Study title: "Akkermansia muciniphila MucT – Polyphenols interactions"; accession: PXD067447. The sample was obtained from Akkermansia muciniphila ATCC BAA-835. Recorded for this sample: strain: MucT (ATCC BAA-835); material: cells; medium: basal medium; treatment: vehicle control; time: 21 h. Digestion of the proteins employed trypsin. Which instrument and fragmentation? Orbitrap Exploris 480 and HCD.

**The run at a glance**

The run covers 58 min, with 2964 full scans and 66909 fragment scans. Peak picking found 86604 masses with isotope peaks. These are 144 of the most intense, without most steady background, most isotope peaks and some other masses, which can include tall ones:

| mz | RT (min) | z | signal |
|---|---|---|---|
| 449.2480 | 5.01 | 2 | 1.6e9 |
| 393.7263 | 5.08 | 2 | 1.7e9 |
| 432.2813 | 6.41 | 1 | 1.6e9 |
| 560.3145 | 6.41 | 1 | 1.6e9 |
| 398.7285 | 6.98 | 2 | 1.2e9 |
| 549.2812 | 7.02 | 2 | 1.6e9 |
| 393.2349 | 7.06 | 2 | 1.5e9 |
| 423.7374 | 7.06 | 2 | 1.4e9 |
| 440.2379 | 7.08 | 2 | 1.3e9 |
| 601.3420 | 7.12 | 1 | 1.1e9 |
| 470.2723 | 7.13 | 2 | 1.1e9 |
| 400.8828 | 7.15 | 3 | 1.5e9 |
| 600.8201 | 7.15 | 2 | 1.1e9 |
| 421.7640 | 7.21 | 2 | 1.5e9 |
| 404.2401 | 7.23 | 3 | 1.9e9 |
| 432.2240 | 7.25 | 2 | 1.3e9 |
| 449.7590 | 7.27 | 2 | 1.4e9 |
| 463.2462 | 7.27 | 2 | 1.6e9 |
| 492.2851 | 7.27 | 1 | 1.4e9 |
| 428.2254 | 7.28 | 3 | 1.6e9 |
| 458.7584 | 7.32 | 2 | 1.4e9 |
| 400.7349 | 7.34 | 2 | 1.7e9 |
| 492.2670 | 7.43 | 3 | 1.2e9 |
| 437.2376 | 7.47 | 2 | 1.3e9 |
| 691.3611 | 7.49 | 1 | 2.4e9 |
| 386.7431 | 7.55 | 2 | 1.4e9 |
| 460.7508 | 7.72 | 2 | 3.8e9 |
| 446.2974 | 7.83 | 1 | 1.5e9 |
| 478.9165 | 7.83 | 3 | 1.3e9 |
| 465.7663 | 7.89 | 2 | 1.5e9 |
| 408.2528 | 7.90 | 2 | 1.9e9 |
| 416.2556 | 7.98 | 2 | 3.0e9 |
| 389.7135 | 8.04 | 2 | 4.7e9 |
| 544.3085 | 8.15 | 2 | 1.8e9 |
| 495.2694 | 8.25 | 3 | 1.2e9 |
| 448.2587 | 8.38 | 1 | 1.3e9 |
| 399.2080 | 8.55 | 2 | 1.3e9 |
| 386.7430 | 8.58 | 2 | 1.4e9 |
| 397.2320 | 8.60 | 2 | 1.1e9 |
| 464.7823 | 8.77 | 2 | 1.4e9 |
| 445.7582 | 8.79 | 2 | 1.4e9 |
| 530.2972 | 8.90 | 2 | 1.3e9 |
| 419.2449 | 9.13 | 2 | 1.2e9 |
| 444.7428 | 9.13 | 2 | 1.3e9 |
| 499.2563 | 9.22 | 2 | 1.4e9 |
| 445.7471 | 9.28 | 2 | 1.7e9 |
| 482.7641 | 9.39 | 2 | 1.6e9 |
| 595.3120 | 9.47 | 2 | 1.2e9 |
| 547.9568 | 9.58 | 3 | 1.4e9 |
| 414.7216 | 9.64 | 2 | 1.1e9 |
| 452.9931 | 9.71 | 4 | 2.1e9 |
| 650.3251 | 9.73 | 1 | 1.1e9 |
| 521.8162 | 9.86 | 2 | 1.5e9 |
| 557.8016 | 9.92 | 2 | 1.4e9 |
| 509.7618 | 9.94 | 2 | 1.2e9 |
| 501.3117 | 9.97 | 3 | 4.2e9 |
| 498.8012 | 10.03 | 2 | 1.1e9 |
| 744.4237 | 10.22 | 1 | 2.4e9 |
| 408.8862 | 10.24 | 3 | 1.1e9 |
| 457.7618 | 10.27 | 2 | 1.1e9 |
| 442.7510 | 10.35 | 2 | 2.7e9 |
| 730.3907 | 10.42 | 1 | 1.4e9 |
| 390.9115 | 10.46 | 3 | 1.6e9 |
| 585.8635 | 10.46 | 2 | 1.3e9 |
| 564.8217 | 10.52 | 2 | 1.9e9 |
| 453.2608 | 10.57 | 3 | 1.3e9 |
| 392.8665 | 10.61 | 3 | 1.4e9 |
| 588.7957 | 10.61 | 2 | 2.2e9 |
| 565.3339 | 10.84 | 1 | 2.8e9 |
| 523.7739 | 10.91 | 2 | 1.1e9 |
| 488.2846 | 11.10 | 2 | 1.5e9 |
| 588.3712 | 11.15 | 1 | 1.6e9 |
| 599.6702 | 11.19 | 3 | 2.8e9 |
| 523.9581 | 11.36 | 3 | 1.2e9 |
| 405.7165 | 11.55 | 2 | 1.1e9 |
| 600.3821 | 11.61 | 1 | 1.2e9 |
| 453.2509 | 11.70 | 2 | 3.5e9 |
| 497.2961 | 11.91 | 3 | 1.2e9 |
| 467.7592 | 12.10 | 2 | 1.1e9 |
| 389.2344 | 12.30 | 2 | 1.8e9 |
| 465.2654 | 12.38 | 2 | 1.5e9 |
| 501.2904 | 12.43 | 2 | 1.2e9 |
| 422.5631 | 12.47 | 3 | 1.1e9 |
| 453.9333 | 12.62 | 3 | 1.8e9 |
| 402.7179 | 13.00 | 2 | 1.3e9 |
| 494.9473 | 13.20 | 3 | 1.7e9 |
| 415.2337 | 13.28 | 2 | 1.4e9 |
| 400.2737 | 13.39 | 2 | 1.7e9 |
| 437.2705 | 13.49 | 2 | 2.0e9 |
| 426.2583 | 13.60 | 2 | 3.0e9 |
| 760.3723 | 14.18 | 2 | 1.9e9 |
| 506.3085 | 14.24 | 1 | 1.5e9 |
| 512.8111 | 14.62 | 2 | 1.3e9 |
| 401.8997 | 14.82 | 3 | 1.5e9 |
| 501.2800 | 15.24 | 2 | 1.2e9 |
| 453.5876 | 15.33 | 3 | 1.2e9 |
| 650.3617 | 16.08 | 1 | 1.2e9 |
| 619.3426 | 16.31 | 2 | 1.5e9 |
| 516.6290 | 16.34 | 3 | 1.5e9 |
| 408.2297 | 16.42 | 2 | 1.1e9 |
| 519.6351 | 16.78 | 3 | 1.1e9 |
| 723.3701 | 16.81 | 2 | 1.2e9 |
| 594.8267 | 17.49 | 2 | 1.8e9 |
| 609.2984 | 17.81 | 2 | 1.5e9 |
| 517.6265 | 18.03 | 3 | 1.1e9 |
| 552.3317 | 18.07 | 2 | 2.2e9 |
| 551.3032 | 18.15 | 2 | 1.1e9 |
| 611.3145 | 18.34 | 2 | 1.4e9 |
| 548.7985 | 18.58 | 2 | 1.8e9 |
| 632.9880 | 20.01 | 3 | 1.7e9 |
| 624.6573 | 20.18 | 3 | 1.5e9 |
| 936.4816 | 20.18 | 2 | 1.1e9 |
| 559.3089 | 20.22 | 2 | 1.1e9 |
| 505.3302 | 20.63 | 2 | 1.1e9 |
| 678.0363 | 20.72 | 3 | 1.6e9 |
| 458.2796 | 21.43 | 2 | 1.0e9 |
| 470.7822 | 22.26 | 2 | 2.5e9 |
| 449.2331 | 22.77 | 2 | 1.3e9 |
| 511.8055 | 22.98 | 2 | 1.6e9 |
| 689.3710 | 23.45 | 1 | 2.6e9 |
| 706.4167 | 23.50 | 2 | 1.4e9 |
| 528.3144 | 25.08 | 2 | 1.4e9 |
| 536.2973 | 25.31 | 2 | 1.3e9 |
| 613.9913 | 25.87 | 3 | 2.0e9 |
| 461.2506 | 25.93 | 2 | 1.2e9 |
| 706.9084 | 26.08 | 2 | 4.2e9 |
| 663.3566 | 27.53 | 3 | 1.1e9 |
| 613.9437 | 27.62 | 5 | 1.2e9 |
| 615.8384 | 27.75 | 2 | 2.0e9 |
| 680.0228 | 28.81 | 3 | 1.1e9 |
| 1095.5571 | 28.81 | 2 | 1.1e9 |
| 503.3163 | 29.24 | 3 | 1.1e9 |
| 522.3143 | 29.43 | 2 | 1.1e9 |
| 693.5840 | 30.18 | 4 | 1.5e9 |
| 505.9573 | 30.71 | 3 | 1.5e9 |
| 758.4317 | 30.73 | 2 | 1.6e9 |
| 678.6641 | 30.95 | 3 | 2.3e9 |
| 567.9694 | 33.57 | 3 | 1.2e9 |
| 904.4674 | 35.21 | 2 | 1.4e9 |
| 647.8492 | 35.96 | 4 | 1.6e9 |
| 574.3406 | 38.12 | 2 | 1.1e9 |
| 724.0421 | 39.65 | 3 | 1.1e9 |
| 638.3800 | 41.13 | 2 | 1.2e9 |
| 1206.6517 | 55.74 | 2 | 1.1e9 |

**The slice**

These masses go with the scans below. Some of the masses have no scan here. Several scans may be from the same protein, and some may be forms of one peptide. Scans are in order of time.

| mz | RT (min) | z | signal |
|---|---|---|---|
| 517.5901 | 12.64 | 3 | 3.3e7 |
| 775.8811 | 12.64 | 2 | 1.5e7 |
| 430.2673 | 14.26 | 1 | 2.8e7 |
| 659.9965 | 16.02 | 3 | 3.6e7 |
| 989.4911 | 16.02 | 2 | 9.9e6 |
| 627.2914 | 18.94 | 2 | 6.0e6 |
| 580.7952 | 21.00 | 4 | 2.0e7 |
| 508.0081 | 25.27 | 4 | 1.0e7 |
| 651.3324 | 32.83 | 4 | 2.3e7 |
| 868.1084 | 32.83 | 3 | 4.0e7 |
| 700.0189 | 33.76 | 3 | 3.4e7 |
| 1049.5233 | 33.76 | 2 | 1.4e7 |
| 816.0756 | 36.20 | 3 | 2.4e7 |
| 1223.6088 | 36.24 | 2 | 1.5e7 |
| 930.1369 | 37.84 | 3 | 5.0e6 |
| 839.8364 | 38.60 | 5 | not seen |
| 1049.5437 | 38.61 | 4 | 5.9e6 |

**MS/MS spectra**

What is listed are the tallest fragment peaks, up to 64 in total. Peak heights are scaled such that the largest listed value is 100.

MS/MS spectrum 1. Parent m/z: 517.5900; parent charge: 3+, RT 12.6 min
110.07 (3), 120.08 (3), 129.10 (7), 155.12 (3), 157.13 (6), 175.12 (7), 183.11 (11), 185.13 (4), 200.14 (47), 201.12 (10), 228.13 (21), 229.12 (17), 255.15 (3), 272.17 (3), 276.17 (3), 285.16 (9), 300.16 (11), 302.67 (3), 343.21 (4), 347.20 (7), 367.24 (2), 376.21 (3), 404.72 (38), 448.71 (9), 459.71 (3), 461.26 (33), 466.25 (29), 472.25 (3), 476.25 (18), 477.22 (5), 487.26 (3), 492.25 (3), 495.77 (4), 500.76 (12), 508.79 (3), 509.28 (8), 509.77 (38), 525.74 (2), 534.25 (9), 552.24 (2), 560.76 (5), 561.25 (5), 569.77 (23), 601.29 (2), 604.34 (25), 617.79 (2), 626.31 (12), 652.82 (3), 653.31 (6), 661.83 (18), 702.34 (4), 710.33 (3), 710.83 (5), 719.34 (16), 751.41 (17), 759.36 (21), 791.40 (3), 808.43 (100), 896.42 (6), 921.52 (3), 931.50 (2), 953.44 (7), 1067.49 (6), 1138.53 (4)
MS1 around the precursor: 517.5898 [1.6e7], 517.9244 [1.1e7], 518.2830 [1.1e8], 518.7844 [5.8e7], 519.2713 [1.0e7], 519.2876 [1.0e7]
Call: LDALANGHGTEEAPR
Assignment confidence: high, 99%
Also possible: -
Source protein: oligopeptidase A (Amuc_2167, B2UPU6)
Identified fragments:
110.07 3 immonium H
120.08 3 unassigned
129.10 7 unassigned
155.12 3 unassigned
157.13 6 unassigned
175.12 7 y1+
183.11 11 unassigned
185.13 4 unassigned
200.14 47 unassigned
201.12 10 a2+
228.13 21 unassigned
229.12 17 b2+
255.15 3 y2-NH3+
272.17 3 y2+
276.17 3 unassigned
285.16 9 unassigned
300.16 11 b3+
302.67 3 unassigned
343.21 4 y3+
347.20 7 unassigned
367.24 2 unassigned
376.21 3 unassigned
404.72 38 unassigned
448.71 9 y8++
459.71 3 unassigned
461.26 33 unassigned
466.25 29 unassigned
472.25 3 y4+
476.25 18 unassigned
477.22 5 y9++
487.26 3 unassigned
492.25 3 unassigned
495.77 4 unassigned
500.76 12 unassigned
508.79 3 unassigned
509.28 8 unassigned
509.77 38 unassigned
525.74 2 y10-NH3++
534.25 9 y10++
552.24 2 unassigned
560.76 5 y11-H2O++
561.25 5 y11-NH3++
569.77 23 y11++
601.29 2 y5+
604.34 25 unassigned
617.79 2 y12-NH3++
626.31 12 y12++
652.82 3 y13-H2O++
653.31 6 y13-NH3++
661.83 18 y13++
702.34 4 y6+
710.33 3 y14-H2O++
710.83 5 y14-NH3++
719.34 16 y14++
751.41 17 unassigned
759.36 21 y7+
791.40 3 unassigned
808.43 100 unassigned
896.42 6 y8+
921.52 3 unassigned
931.50 2 unassigned
953.44 7 y9+
1067.49 6 y10+
1138.53 4 y11+
Probable co-eluting peptide: NLGFKEATR, charge 2, m/z 518.29; its peaks: b2+ (228.13), y2+ (276.17), b3+ (285.16), y3+ (347.20), y4+ (476.25), y5+ (604.34), y6+ (751.41), y7+ (808.43), y8+ (921.52)

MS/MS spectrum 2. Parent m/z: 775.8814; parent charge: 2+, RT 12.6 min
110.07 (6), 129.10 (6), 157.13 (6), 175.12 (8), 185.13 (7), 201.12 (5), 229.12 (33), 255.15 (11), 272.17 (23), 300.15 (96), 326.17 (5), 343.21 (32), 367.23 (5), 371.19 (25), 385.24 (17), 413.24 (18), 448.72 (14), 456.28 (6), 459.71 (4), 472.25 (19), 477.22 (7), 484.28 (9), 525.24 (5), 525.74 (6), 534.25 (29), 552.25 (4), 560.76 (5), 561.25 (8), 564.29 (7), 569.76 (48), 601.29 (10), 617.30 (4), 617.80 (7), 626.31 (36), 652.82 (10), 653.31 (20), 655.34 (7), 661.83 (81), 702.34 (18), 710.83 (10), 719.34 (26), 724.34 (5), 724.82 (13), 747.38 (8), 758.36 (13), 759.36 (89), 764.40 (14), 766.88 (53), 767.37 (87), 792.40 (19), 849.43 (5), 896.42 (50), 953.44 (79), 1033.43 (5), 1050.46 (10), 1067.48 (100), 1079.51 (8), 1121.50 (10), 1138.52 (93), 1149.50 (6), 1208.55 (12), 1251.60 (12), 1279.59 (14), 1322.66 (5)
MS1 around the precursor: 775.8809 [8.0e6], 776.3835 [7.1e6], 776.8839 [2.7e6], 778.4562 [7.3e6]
Same neutral mass as scan 1, in a different charge state and at about the same time. Shared peaks include scan 1's y9++, y10+, y10++, y11+, y11++, y12++, y13++ and y14++.
Call: LDALANGHGTEEAPR
Assignment confidence: high, 99%
Also possible: -
Source protein: oligopeptidase A (Amuc_2167, B2UPU6)
Identified fragments:
110.07 6 immonium H
129.10 6 unassigned
157.13 6 int AL-CO
175.12 8 y1+
185.13 7 int AL
201.12 5 a2+
229.12 33 b2+
255.15 11 y2-NH3+
272.17 23 y2+
300.15 96 b3+
326.17 5 unassigned
343.21 32 y3+
367.23 5 unassigned
371.19 25 int DALA
385.24 17 a4+
413.24 18 b4+
448.72 14 y8++
456.28 6 a5+
459.71 4 unassigned
472.25 19 y4+
477.22 7 y9++
484.28 9 b5+
525.24 5 y10-H2O++
525.74 6 y10-NH3++
534.25 29 y10++
552.25 4 unassigned
560.76 5 y11-H2O++
561.25 8 y11-NH3++
564.29 7 unassigned
569.76 48 y11++
601.29 10 y5+
617.30 4 y12-H2O++
617.80 7 y12-NH3++
626.31 36 y12++
652.82 10 y13-H2O++
653.31 20 y13-NH3++
655.34 7 b7+
661.83 81 y13++
702.34 18 y6+
710.83 10 y14-NH3++
719.34 26 y14++
724.34 5 unassigned
724.82 13 unassigned
747.38 8 unassigned
758.36 13 unassigned
759.36 89 y7+
764.40 14 a8+
766.88 53 prec-H2O++
767.37 87 prec-NH3++
792.40 19 b8+
849.43 5 b9+
896.42 50 y8+
953.44 79 y9+
1033.43 5 unassigned
1050.46 10 y10-NH3+
1067.48 100 y10+
1079.51 8 b11+
1121.50 10 y11-NH3+
1138.52 93 y11+
1149.50 6 unassigned
1208.55 12 b12+
1251.60 12 y12+
1279.59 14 b13+
1322.66 5 unassigned

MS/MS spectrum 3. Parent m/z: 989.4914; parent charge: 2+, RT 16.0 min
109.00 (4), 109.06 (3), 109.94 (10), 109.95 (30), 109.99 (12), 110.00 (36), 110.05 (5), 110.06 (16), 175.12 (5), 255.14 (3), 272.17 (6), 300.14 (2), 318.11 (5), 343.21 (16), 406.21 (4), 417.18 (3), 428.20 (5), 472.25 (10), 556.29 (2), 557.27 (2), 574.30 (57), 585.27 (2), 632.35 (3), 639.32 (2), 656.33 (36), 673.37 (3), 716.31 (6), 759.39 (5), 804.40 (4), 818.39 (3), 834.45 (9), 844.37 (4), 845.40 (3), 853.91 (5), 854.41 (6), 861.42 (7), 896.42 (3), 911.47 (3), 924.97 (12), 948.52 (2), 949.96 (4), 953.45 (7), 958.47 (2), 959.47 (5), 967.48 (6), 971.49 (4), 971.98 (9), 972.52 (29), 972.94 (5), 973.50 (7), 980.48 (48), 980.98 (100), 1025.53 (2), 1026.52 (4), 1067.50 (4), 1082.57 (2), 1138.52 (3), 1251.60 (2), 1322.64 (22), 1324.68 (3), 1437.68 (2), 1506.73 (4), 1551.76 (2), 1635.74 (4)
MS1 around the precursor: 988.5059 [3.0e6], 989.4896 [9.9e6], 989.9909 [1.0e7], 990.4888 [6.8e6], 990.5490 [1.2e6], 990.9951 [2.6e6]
Against scan 2, this peptide measures about 427.22 Da heavier. The peaks in common include scan 2's y2+, y3+, y4+, y8+, y9+, y10+, y11+ and y12+. Shifted by that mass: that scan's b2+ to 656.33 (b6+ here), b7+ to 1082.57 (b11+ here), b11+ to 1506.73 (b15+ here).
Call: EAARLDALANGHGTEEAPR
Assignment confidence: high, 99%
Also possible: -
Source protein: oligopeptidase A (Amuc_2167, B2UPU6)
Identified fragments:
109.00 4 unassigned
109.06 3 unassigned
109.94 10 unassigned
109.95 30 unassigned
109.99 12 unassigned
110.00 36 unassigned
110.05 5 unassigned
110.06 16 unassigned
175.12 5 y1+
255.14 3 y2-NH3+
272.17 6 y2+
300.14 2 unassigned
318.11 5 unassigned
343.21 16 y3+
406.21 4 unassigned
417.18 3 unassigned
428.20 5 unassigned
472.25 10 y4+
556.29 2 unassigned
557.27 2 unassigned
574.30 57 unassigned
585.27 2 unassigned
632.35 3 unassigned
639.32 2 b6-NH3+
656.33 36 b6+
673.37 3 unassigned
716.31 6 unassigned
759.39 5 unassigned
804.40 4 unassigned
818.39 3 b16++
834.45 9 unassigned
844.37 4 unassigned
845.40 3 b17-NH3++
853.91 5 b17++
854.41 6 b17++ M+1
861.42 7 unassigned
896.42 3 y8+
911.47 3 unassigned
924.97 12 y18++
948.52 2 unassigned
949.96 4 unassigned
953.45 7 y9+
958.47 2 unassigned
959.47 5 unassigned
967.48 6 unassigned
971.49 4 unassigned
971.98 9 unassigned
972.52 29 unassigned
972.94 5 unassigned
973.50 7 unassigned
980.48 48 prec-H2O++
980.98 100 prec-NH3++
1025.53 2 b10+
1026.52 4 unassigned
1067.50 4 y10+
1082.57 2 b11+
1138.52 3 y11+
1251.60 2 y12+
1322.64 22 y13+
1324.68 3 unassigned
1437.68 2 y14+
1506.73 4 b15+
1551.76 2 unassigned
1635.74 4 unassigned

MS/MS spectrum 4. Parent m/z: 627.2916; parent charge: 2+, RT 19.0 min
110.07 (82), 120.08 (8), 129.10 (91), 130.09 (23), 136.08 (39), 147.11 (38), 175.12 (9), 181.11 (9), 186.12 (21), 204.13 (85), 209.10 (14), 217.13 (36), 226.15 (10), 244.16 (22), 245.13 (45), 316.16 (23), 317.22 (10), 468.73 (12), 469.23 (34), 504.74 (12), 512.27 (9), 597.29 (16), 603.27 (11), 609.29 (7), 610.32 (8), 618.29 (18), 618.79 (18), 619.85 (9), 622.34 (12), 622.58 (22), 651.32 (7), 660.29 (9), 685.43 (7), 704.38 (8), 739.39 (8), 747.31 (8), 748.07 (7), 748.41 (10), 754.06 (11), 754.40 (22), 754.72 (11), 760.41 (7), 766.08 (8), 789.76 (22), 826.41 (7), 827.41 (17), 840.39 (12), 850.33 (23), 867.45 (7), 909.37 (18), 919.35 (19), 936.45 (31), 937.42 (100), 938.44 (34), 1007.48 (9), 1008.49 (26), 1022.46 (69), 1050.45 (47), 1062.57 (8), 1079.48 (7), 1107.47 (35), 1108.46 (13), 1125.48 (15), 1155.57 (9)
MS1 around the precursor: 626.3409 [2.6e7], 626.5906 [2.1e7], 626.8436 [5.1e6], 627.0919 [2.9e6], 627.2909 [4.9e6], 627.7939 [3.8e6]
Call: RMWEGSCSIGK
Assignment confidence: high, 99%
Also possible: -
Source protein: oligopeptidase A (Amuc_2167, B2UPU6)
Identified fragments:
110.07 82 unassigned
120.08 8 unassigned
129.10 91 y1-H2O+
130.09 23 y1-NH3+
136.08 39 unassigned
147.11 38 y1+
175.12 9 unassigned
181.11 9 unassigned
186.12 21 y2-H2O+
204.13 85 y2+
209.10 14 unassigned
217.13 36 unassigned
226.15 10 unassigned
244.16 22 unassigned
245.13 45 y5-H2O++
316.16 23 unassigned
317.22 10 y3+
468.73 12 unassigned
469.23 34 unassigned
504.74 12 unassigned
512.27 9 unassigned
597.29 16 unassigned
603.27 11 b4+
609.29 7 unassigned
610.32 8 unassigned
618.29 18 prec-H2O++
618.79 18 prec-H2O++ M+1
619.85 9 unassigned
622.34 12 unassigned
622.58 22 unassigned
651.32 7 y7+
660.29 9 b5+
685.43 7 unassigned
704.38 8 unassigned
739.39 8 unassigned
747.31 8 b6+
748.07 7 unassigned
748.41 10 unassigned
754.06 11 unassigned
754.40 22 unassigned
754.72 11 unassigned
760.41 7 unassigned
766.08 8 unassigned
789.76 22 unassigned
826.41 7 unassigned
827.41 17 unassigned
840.39 12 unassigned
850.33 23 b7+
867.45 7 unassigned
909.37 18 unassigned
919.35 19 b8-H2O+
936.45 31 unassigned
937.42 100 unassigned
938.44 34 unassigned
1007.48 9 unassigned
1008.49 26 unassigned
1022.46 69 a9+
1050.45 47 b9+
1062.57 8 unassigned
1079.48 7 y10-H2O+
1107.47 35 b10+
1108.46 13 unassigned
1125.48 15 unassigned
1155.57 9 unassigned

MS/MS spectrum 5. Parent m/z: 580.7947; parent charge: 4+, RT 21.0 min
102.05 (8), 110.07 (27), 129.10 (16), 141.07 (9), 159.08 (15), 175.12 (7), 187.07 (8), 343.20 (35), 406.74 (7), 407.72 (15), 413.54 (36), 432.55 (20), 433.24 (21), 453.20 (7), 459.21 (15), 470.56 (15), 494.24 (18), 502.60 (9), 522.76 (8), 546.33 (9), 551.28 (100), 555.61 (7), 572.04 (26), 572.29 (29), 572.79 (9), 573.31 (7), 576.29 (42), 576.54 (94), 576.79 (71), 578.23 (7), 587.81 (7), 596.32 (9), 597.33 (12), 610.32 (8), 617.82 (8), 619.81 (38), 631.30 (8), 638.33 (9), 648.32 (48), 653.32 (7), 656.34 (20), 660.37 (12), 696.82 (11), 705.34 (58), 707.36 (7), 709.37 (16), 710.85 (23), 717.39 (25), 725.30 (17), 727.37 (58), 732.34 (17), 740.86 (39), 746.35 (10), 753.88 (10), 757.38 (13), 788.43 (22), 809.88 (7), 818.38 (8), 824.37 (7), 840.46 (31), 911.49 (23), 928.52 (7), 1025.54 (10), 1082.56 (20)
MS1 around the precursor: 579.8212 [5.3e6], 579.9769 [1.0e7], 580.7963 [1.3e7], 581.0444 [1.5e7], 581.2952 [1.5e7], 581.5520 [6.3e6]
Against scan 3, the neutral mass is about 342.18 Da heavier. Shared peaks include scan 3's b6+, b10+, b11+ and y1+.
Call: EAARLDALANGHGTEEAPRWR
Assignment confidence: high, 99%
Also possible: -
Source protein: oligopeptidase A (Amuc_2167, B2UPU6)
Identified fragments:
102.05 8 a1+
110.07 27 immonium H
129.10 16 unassigned
141.07 9 int GT-H2O
159.08 15 int GT
175.12 7 y1+
187.07 8 int DA
343.20 35 y5++
406.74 7 unassigned
407.72 15 y6++
413.54 36 y10+++
432.55 20 y11+++
433.24 21 unassigned
453.20 7 unassigned
459.21 15 unassigned
470.56 15 y12+++
494.24 18 y13+++
502.60 9 unassigned
522.76 8 y8++
546.33 9 unassigned
551.28 100 y9++
555.61 7 y15+++
572.04 26 unassigned
572.29 29 unassigned
572.79 9 unassigned
573.31 7 unassigned
576.29 42 prec-H2O++++
576.54 94 prec-NH3++++
576.79 71 prec-NH3++++ M+1
578.23 7 unassigned
587.81 7 unassigned
596.32 9 unassigned
597.33 12 y4-NH3+
610.32 8 b12++
617.82 8 unassigned
619.81 38 y10++
631.30 8 unassigned
638.33 9 b6-H2O+
648.32 48 y11++
653.32 7 unassigned
656.34 20 b6+
660.37 12 unassigned
696.82 11 y12-NH3++
705.34 58 y12++
707.36 7 y19+++
709.37 16 b7-H2O+
710.85 23 unassigned
717.39 25 unassigned
725.30 17 unassigned
727.37 58 b7+
732.34 17 y13-NH3++
740.86 39 y13++
746.35 10 unassigned
753.88 10 unassigned
757.38 13 unassigned
788.43 22 unassigned
809.88 7 unassigned
818.38 8 unassigned
824.37 7 unassigned
840.46 31 b8+
911.49 23 b9+
928.52 7 unassigned
1025.54 10 b10+
1082.56 20 b11+

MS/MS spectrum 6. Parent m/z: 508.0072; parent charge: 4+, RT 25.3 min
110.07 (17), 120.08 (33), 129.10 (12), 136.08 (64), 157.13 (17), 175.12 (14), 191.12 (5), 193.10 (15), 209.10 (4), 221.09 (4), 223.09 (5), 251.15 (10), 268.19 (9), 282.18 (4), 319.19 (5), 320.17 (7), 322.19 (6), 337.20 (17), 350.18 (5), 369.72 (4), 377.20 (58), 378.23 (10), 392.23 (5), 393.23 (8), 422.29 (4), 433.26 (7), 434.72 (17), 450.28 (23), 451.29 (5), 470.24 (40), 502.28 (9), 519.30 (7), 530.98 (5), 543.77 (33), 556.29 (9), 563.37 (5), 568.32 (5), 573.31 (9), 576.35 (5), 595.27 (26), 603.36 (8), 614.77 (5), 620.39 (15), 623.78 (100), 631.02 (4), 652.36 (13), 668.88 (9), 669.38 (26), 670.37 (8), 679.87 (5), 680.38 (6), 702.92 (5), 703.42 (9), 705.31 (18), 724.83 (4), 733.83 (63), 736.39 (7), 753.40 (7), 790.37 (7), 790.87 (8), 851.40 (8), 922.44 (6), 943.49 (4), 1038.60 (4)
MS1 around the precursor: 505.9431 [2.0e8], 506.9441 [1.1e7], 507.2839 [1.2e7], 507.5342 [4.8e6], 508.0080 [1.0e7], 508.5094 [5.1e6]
Call: KAHLLGYGCFADYATSRR
Assignment confidence: high, 99%
Also possible: -
Source protein: oligopeptidase A (Amuc_2167, B2UPU6)
Identified fragments:
110.07 17 immonium H
120.08 33 immonium F
129.10 12 unassigned
136.08 64 immonium Y
157.13 17 unassigned
175.12 14 y1+
191.12 5 unassigned
193.10 15 int GY-CO
209.10 4 int AH
221.09 4 int GY
223.09 5 unassigned
251.15 10 y4-H2O++
268.19 9 unassigned
282.18 4 b5++
319.19 5 b3-H2O+
320.17 7 b3-NH3+
322.19 6 int AHL
337.20 17 b3+
350.18 5 unassigned
369.72 4 unassigned
377.20 58 y6++
378.23 10 unassigned
392.23 5 b7++
393.23 8 unassigned
422.29 4 a4+
433.26 7 b4-NH3+
434.72 17 y7++
450.28 23 b4+
451.29 5 unassigned
470.24 40 y8++
502.28 9 y4-NH3+
519.30 7 y4+
530.98 5 unassigned
543.77 33 y9++
556.29 9 unassigned
563.37 5 b5+
568.32 5 unassigned
573.31 9 y5-NH3+
576.35 5 unassigned
595.27 26 y10++
603.36 8 b6-NH3+
614.77 5 unassigned
620.39 15 b6+
623.78 100 y11++
631.02 4 unassigned
652.36 13 unassigned
668.88 9 unassigned
669.38 26 unassigned
670.37 8 unassigned
679.87 5 unassigned
680.38 6 unassigned
702.92 5 unassigned
703.42 9 unassigned
705.31 18 y12++
724.83 4 y13-H2O++
733.83 63 y13++
736.39 7 unassigned
753.40 7 y6+
790.37 7 y14++
790.87 8 y14++ M+1
851.40 8 y7-NH3+
922.44 6 y8-NH3+
943.49 4 b9+
1038.60 4 unassigned

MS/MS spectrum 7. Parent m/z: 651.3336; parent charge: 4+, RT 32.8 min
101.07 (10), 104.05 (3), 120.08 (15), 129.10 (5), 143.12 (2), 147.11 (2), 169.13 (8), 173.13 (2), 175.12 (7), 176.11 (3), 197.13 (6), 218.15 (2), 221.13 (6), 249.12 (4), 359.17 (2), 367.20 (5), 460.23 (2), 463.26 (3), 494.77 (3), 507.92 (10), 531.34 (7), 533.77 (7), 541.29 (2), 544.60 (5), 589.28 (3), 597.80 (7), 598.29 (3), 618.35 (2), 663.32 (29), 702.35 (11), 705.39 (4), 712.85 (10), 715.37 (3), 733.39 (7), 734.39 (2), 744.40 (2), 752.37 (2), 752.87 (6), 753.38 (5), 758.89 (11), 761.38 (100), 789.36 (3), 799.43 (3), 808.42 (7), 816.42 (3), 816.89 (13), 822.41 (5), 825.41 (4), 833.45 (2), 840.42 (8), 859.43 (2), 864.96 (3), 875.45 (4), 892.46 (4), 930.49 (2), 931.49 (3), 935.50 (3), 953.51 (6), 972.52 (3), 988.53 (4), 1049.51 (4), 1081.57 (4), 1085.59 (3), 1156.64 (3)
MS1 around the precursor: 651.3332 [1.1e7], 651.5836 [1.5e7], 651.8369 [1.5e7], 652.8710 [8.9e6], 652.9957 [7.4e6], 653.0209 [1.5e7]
Call: FTQKFTSLQPVMQFADSDSLRR
Assignment confidence: high, 99%
Also possible: -
Source protein: oligopeptidase A (Amuc_2167, B2UPU6)
Identified fragments:
101.07 10 immonium Q
104.05 3 immonium M
120.08 15 immonium F
129.10 5 unassigned
143.12 2 unassigned
147.11 2 unassigned
169.13 8 int PV-CO
173.13 2 unassigned
175.12 7 y1+
176.11 3 unassigned
197.13 6 int PV
218.15 2 unassigned
221.13 6 a2+
249.12 4 b2+
359.17 2 b3-H2O+
367.20 5 y6++
460.23 2 y8++
463.26 3 unassigned
494.77 3 unassigned
507.92 10 y13+++
531.34 7 y4+
533.77 7 y9++
541.29 2 b9++
544.60 5 unassigned
589.28 3 y10-NH3++
597.80 7 y10++
598.29 3 unassigned
618.35 2 unassigned
663.32 29 y11++
702.35 11 unassigned
705.39 4 unassigned
712.85 10 y12++
715.37 3 unassigned
733.39 7 y6+
734.39 2 unassigned
744.40 2 unassigned
752.37 2 y13-H2O++
752.87 6 y13-NH3++
753.38 5 unassigned
758.89 11 unassigned
761.38 100 y13++
789.36 3 unassigned
799.43 3 unassigned
808.42 7 unassigned
816.42 3 unassigned
816.89 13 y14-NH3++
822.41 5 b7-H2O+
825.41 4 y14++
833.45 2 unassigned
840.42 8 b7+
859.43 2 unassigned
864.96 3 unassigned
875.45 4 unassigned
892.46 4 unassigned
930.49 2 unassigned
931.49 3 unassigned
935.50 3 b8-H2O+
953.51 6 b8+
972.52 3 unassigned
988.53 4 unassigned
1049.51 4 unassigned
1081.57 4 b9+
1085.59 3 unassigned
1156.64 3 unassigned
Probable co-eluting peptide: LDRVPYMLVLGQREAEDGTVSVR, charge 4, m/z 651.60; its peaks: y6+ (618.35), b6+ (744.40), b7+ (875.45), b8+ (988.53)

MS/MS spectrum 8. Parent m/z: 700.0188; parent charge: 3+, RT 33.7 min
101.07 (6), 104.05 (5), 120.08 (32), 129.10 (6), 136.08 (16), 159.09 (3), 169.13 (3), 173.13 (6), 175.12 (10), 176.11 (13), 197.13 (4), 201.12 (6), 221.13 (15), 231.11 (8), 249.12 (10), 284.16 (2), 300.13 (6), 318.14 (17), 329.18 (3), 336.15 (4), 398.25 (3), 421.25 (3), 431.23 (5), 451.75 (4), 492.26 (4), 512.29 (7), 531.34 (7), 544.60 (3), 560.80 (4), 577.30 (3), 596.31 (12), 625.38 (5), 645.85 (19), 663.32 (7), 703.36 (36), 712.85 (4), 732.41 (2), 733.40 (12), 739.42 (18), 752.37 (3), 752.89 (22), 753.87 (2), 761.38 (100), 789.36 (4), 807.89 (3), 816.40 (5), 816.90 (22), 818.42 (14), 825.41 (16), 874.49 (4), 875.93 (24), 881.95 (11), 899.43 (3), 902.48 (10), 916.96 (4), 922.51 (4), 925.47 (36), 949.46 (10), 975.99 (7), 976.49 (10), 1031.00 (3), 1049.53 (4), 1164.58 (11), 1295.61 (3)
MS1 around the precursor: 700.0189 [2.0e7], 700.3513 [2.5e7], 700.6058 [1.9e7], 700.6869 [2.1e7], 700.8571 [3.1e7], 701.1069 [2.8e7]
Against scan 7, the neutral mass is about 504.27 Da lighter. Shared peaks include scan 7's b2+, y1+, y4+, y6+, y11++, y12++, y13++ and y14++. Shifted by that mass: that scan's b7+ to 336.15 (b3+ here), b9+ to 577.30 (b5+ here).
Call: FTSLQPVMQFADSDSLRR
Assignment confidence: high, 99%
Also possible: -
Source protein: oligopeptidase A (Amuc_2167, B2UPU6)
Identified fragments:
101.07 6 immonium Q
104.05 5 immonium M
120.08 32 immonium F
129.10 6 unassigned
136.08 16 unassigned
159.09 3 unassigned
169.13 3 int PV-CO
173.13 6 int SL-CO
175.12 10 y1+
176.11 13 unassigned
197.13 4 int PV
201.12 6 int SL
221.13 15 a2+
231.11 8 b2-H2O+
249.12 10 b2+
284.16 2 unassigned
300.13 6 unassigned
318.14 17 b3-H2O+
329.18 3 int SLQ
336.15 4 b3+
398.25 3 unassigned
421.25 3 unassigned
431.23 5 b4-H2O+
451.75 4 unassigned
492.26 4 unassigned
512.29 7 unassigned
531.34 7 y4+
544.60 3 unassigned
560.80 4 unassigned
577.30 3 b5+
596.31 12 unassigned
625.38 5 unassigned
645.85 19 unassigned
663.32 7 y11++
703.36 36 unassigned
712.85 4 y12++
732.41 2 unassigned
733.40 12 y6+
739.42 18 unassigned
752.37 3 y13-H2O++
752.89 22 unassigned
753.87 2 unassigned
761.38 100 y13++
789.36 4 unassigned
807.89 3 unassigned
816.40 5 y14-H2O++
816.90 22 y14-NH3++
818.42 14 unassigned
825.41 16 y14++
874.49 4 unassigned
875.93 24 unassigned
881.95 11 y15++
899.43 3 unassigned
902.48 10 unassigned
916.96 4 y16-NH3++
922.51 4 unassigned
925.47 36 y16++
949.46 10 unassigned
975.99 7 y17++
976.49 10 y17++ M+1
1031.00 3 unassigned
1049.53 4 prec++
1164.58 11 unassigned
1295.61 3 unassigned
Probable co-eluting peptide: RLQNLNYFDMVDVAQVGSTRPGYR, charge 4, m/z 700.61; its peaks: b3+ (398.25), y4+ (492.26), b4+ (512.29), b5+ (625.38), b6+ (739.42), b7+ (902.48), b9+ (1164.58), b10+ (1295.61)

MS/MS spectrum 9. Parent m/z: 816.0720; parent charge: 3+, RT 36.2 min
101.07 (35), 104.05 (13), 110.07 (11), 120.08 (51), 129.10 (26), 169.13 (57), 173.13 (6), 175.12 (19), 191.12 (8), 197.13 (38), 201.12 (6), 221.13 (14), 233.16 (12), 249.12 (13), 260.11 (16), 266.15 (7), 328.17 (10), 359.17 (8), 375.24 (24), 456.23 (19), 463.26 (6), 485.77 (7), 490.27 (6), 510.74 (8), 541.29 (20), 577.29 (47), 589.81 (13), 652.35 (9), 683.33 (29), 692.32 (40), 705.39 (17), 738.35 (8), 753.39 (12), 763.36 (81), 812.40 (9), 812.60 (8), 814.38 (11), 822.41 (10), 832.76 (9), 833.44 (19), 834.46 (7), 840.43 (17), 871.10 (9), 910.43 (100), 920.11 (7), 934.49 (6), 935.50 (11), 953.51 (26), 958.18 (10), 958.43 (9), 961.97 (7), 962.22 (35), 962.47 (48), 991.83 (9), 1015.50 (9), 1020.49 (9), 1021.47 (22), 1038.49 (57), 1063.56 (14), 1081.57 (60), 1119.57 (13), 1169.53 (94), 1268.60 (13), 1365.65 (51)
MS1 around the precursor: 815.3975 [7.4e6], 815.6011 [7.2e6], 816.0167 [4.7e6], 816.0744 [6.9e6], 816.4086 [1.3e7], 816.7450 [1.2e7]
Compared with scan 7, the neutral mass is about 156.11 Da lighter. Recurring here: scan 7's b2+, b7+, b8+, b9+, b9++ and y1+. Moved by the same mass, divided by the ion's charge: scan 7's y4+ to 375.24 (y3+ here), y6+ to 577.29 (y5+ here), y13++ to 683.33 (y12++ here).
Call: FTQKFTSLQPVMQFADSDSLR
Assignment confidence: high, 99%
Also possible: -
Source protein: oligopeptidase A (Amuc_2167, B2UPU6)
Identified fragments:
101.07 35 immonium Q
104.05 13 immonium M
110.07 11 unassigned
120.08 51 immonium F
129.10 26 unassigned
169.13 57 int PV-CO
173.13 6 int SL-CO
175.12 19 y1+
191.12 8 unassigned
197.13 38 int PV
201.12 6 int SL
221.13 14 a2+
233.16 12 unassigned
249.12 13 b2+
260.11 16 int MQ
266.15 7 unassigned
328.17 10 int PVM
359.17 8 b3-H2O+
375.24 24 y3+
456.23 19 int QPVM
463.26 6 unassigned
485.77 7 unassigned
490.27 6 y4+
510.74 8 y9-H2O++
541.29 20 b9++
577.29 47 y5+
589.81 13 b10++
652.35 9 b5+
683.33 29 y12++
692.32 40 y6+
705.39 17 unassigned
738.35 8 y13-H2O++
753.39 12 b6+
763.36 81 y7+
812.40 9 unassigned
812.60 8 unassigned
814.38 11 unassigned
822.41 10 b7-H2O+
832.76 9 unassigned
833.44 19 unassigned
834.46 7 unassigned
840.43 17 b7+
871.10 9 unassigned
910.43 100 y8+
920.11 7 unassigned
934.49 6 unassigned
935.50 11 b8-H2O+
953.51 26 b8+
958.18 10 unassigned
958.43 9 unassigned
961.97 7 unassigned
962.22 35 unassigned
962.47 48 y17-H2O++
991.83 9 unassigned
1015.50 9 unassigned
1020.49 9 unassigned
1021.47 22 y9-NH3+
1038.49 57 y9+
1063.56 14 b9-H2O+
1081.57 60 b9+
1119.57 13 unassigned
1169.53 94 y10+
1268.60 13 y11+
1365.65 51 y12+

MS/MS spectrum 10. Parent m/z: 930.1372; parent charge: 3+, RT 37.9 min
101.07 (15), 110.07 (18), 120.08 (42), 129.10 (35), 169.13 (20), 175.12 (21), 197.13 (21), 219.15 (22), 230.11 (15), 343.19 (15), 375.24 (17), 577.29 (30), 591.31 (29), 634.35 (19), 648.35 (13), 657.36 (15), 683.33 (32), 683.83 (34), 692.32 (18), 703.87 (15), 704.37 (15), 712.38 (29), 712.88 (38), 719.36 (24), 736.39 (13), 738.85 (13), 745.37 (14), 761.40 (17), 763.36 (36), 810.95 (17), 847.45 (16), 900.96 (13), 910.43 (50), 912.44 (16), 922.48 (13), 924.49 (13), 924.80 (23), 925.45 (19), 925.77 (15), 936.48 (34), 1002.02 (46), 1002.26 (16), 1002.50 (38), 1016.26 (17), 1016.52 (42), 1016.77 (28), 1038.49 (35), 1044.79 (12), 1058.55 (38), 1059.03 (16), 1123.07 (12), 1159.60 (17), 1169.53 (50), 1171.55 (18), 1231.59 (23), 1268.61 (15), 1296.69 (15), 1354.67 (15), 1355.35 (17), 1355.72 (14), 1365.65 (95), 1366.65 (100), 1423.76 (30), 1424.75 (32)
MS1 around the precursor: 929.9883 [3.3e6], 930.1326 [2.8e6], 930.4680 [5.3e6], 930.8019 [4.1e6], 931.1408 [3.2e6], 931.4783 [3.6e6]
Against scan 9, this peptide measures about 342.20 Da heavier. Shared peaks include that scan's y6+, y7+, y8+, y9+, y10+, y11+, y12+ and y12++. Shifted by that mass, divided by the ion's charge: that scan's b2+ to 591.31 (b4+ here), b9+ to 1423.76 (b11+ here), b9++ to 712.38 (b11++ here).
Call: WRFTQKFTSLQPVMQFADSDSLR
Assignment confidence: high, 99%
Also possible: -
Source protein: oligopeptidase A (Amuc_2167, B2UPU6)
Identified fragments:
101.07 15 immonium Q
110.07 18 unassigned
120.08 42 immonium F
129.10 35 unassigned
169.13 20 unassigned
175.12 21 y1+
197.13 21 unassigned
219.15 22 unassigned
230.11 15 unassigned
343.19 15 b2+
375.24 17 y3+
577.29 30 y5+
591.31 29 b4+
634.35 19 unassigned
648.35 13 b10++
657.36 15 unassigned
683.33 32 y12++
683.83 34 y12++ M+1
692.32 18 y6+
703.87 15 b11-NH3++
704.37 15 b11-NH3++ M+1
712.38 29 b11++
712.88 38 b11++ M+1
719.36 24 b5+
736.39 13 unassigned
738.85 13 y13-NH3++
745.37 14 unassigned
761.40 17 unassigned
763.36 36 y7+
810.95 17 unassigned
847.45 16 b6+
900.96 13 unassigned
910.43 50 y8+
912.44 16 unassigned
922.48 13 unassigned
924.49 13 unassigned
924.80 23 unassigned
925.45 19 unassigned
925.77 15 unassigned
936.48 34 unassigned
1002.02 46 unassigned
1002.26 16 unassigned
1002.50 38 unassigned
1016.26 17 unassigned
1016.52 42 unassigned
1016.77 28 unassigned
1038.49 35 y9+
1044.79 12 unassigned
1058.55 38 unassigned
1059.03 16 unassigned
1123.07 12 unassigned
1159.60 17 unassigned
1169.53 50 y10+
1171.55 18 unassigned
1231.59 23 unassigned
1268.61 15 y11+
1296.69 15 unassigned
1354.67 15 unassigned
1355.35 17 unassigned
1355.72 14 unassigned
1365.65 95 y12+
1366.65 100 y12+ M+1
1423.76 30 b11+
1424.75 32 b11+ M+1

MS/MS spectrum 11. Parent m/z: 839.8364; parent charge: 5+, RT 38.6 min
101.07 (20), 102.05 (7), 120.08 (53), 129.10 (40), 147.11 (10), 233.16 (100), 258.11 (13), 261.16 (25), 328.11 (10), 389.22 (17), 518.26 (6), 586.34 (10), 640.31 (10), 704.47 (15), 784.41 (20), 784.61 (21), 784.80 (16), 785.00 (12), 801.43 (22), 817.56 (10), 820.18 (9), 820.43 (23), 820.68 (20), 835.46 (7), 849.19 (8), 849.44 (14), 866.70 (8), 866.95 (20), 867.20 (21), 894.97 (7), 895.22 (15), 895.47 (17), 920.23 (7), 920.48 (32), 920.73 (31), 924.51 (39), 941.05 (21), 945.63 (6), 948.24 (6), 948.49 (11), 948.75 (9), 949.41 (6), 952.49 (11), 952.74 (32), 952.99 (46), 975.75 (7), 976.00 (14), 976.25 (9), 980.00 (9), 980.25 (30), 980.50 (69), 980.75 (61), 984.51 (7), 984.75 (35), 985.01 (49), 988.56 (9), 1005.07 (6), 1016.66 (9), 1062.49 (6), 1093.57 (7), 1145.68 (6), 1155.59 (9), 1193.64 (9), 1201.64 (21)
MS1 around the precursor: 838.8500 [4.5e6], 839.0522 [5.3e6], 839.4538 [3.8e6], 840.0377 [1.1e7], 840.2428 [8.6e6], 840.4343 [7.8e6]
Call: FIQETLADFRESGADLPDDVKPEYAEIEAQLSLKTKK
Assignment confidence: fairly high, 90%
Also possible: -
Source protein: oligopeptidase A (Amuc_2167, B2UPU6)
Identified fragments:
101.07 20 immonium Q
102.05 7 immonium E
120.08 53 immonium F
129.10 40 y1-H2O+
147.11 10 y1+
233.16 100 a2+
258.11 13 unassigned
261.16 25 b2+
328.11 10 int PDD
389.22 17 b3+
518.26 6 b4+
586.34 10 unassigned
640.31 10 unassigned
704.47 15 y6+
784.41 20 unassigned
784.61 21 unassigned
784.80 16 unassigned
785.00 12 unassigned
801.43 22 y21+++
817.56 10 y7+
820.18 9 unassigned
820.43 23 unassigned
820.68 20 unassigned
835.46 7 unassigned
849.19 8 unassigned
849.44 14 unassigned
866.70 8 unassigned
866.95 20 unassigned
867.20 21 unassigned
894.97 7 unassigned
895.22 15 unassigned
895.47 17 unassigned
920.23 7 unassigned
920.48 32 unassigned
920.73 31 unassigned
924.51 39 y16++
941.05 21 unassigned
945.63 6 unassigned
948.24 6 unassigned
948.49 11 unassigned
948.75 9 unassigned
949.41 6 unassigned
952.49 11 unassigned
952.74 32 unassigned
952.99 46 unassigned
975.75 7 unassigned
976.00 14 unassigned
976.25 9 unassigned
980.00 9 unassigned
980.25 30 unassigned
980.50 69 unassigned
980.75 61 unassigned
984.51 7 unassigned
984.75 35 unassigned
985.01 49 unassigned
988.56 9 y17++
1005.07 6 unassigned
1016.66 9 y9+
1062.49 6 unassigned
1093.57 7 unassigned
1145.68 6 y10+
1155.59 9 unassigned
1193.64 9 unassigned
1201.64 21 y21++

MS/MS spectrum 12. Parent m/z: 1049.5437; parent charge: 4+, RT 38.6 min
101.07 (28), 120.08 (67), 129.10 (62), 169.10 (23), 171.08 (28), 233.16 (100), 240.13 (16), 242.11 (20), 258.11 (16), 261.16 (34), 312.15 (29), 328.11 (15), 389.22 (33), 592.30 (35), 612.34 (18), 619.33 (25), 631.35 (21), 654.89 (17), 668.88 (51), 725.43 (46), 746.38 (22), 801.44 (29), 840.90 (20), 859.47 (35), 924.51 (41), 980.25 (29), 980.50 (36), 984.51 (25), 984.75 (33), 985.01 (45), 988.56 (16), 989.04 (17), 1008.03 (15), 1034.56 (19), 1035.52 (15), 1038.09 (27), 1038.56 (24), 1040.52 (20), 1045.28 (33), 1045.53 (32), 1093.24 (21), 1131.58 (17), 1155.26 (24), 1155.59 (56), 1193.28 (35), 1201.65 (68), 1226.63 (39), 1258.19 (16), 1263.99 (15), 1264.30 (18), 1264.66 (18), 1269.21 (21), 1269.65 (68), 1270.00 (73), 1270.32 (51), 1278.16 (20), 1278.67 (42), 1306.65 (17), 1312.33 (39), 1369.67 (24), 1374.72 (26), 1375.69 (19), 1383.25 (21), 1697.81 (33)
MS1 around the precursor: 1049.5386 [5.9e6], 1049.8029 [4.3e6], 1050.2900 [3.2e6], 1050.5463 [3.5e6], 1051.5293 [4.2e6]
Same neutral mass as scan 11, at another charge and at about the same time. The peaks in common include scan 11's b2+, b3+, y16++, y17++, y21++ and y21+++.
Call: FIQETLADFRESGADLPDDVKPEYAEIEAQLSLKTKK
Assignment confidence: fairly high, 90%
Also possible: -
Source protein: oligopeptidase A (Amuc_2167, B2UPU6)
Identified fragments:
101.07 28 immonium Q
120.08 67 immonium F
129.10 62 y1-H2O+
169.10 23 unassigned
171.08 28 unassigned
233.16 100 a2+
240.13 16 unassigned
242.11 20 unassigned
258.11 16 unassigned
261.16 34 b2+
312.15 29 unassigned
328.11 15 int PDD
389.22 33 b3+
592.30 35 unassigned
612.34 18 unassigned
619.33 25 unassigned
631.35 21 unassigned
654.89 17 unassigned
668.88 51 unassigned
725.43 46 unassigned
746.38 22 unassigned
801.44 29 y21+++
840.90 20 b15++
859.47 35 unassigned
924.51 41 y16++
980.25 29 unassigned
980.50 36 unassigned
984.51 25 y35++++
984.75 33 y35++++ M+1
985.01 45 y35++++ M+2
988.56 16 y17++
989.04 17 unassigned
1008.03 15 unassigned
1034.56 19 unassigned
1035.52 15 unassigned
1038.09 27 y18++
1038.56 24 unassigned
1040.52 20 unassigned
1045.28 33 prec-NH3++++
1045.53 32 prec-NH3++++ M+1
1093.24 21 y29+++
1131.58 17 y30+++
1155.26 24 y31+++
1155.59 56 y31+++ M+1
1193.28 35 unassigned
1201.65 68 y21++
1226.63 39 y33+++
1258.19 16 y22++
1263.99 15 unassigned
1264.30 18 unassigned
1264.66 18 unassigned
1269.21 21 unassigned
1269.65 68 y34+++
1270.00 73 unassigned
1270.32 51 unassigned
1278.16 20 unassigned
1278.67 42 unassigned
1306.65 17 unassigned
1312.33 39 y35+++
1369.67 24 unassigned
1374.72 26 unassigned
1375.69 19 unassigned
1383.25 21 unassigned
1697.81 33 unassigned

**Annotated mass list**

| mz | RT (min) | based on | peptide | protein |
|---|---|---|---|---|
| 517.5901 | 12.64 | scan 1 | LDALANGHGTEEAPR | oligopeptidase A (B2UPU6) |
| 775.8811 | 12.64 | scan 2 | LDALANGHGTEEAPR | oligopeptidase A (B2UPU6) |
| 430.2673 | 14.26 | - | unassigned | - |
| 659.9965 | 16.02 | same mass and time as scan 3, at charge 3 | EAARLDALANGHGTEEAPR | oligopeptidase A (B2UPU6) |
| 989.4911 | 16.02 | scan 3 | EAARLDALANGHGTEEAPR | oligopeptidase A (B2UPU6) |
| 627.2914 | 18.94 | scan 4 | RMWEGSCSIGK | oligopeptidase A (B2UPU6) |
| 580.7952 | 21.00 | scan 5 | EAARLDALANGHGTEEAPRWR | oligopeptidase A (B2UPU6) |
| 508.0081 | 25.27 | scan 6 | KAHLLGYGCFADYATSRR | oligopeptidase A (B2UPU6) |
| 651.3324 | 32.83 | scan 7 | FTQKFTSLQPVMQFADSDSLRR | oligopeptidase A (B2UPU6) |
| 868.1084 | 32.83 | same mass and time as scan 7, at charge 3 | FTQKFTSLQPVMQFADSDSLRR | oligopeptidase A (B2UPU6) |
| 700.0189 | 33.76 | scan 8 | FTSLQPVMQFADSDSLRR | oligopeptidase A (B2UPU6) |
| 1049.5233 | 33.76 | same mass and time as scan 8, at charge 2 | FTSLQPVMQFADSDSLRR | oligopeptidase A (B2UPU6) |
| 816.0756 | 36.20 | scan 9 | FTQKFTSLQPVMQFADSDSLR | oligopeptidase A (B2UPU6) |
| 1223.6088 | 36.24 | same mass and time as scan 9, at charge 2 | FTQKFTSLQPVMQFADSDSLR | oligopeptidase A (B2UPU6) |
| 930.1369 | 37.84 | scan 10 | WRFTQKFTSLQPVMQFADSDSLR | oligopeptidase A (B2UPU6) |
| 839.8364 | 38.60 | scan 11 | FIQETLADFRESGADLPDDVKPEYAEIEAQLSLKTKK | oligopeptidase A (B2UPU6) |
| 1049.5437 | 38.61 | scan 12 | FIQETLADFRESGADLPDDVKPEYAEIEAQLSLKTKK | oligopeptidase A (B2UPU6) |

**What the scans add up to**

- Scans 1, 2, 3, 4, 5, 6, 7, 8, 9, 10, 11 and 12: 10 peptides of oligopeptidase A (Amuc_2167, B2UPU6). These scans cover residues 130-166, 197-250 and 270-287 of its 700 residues.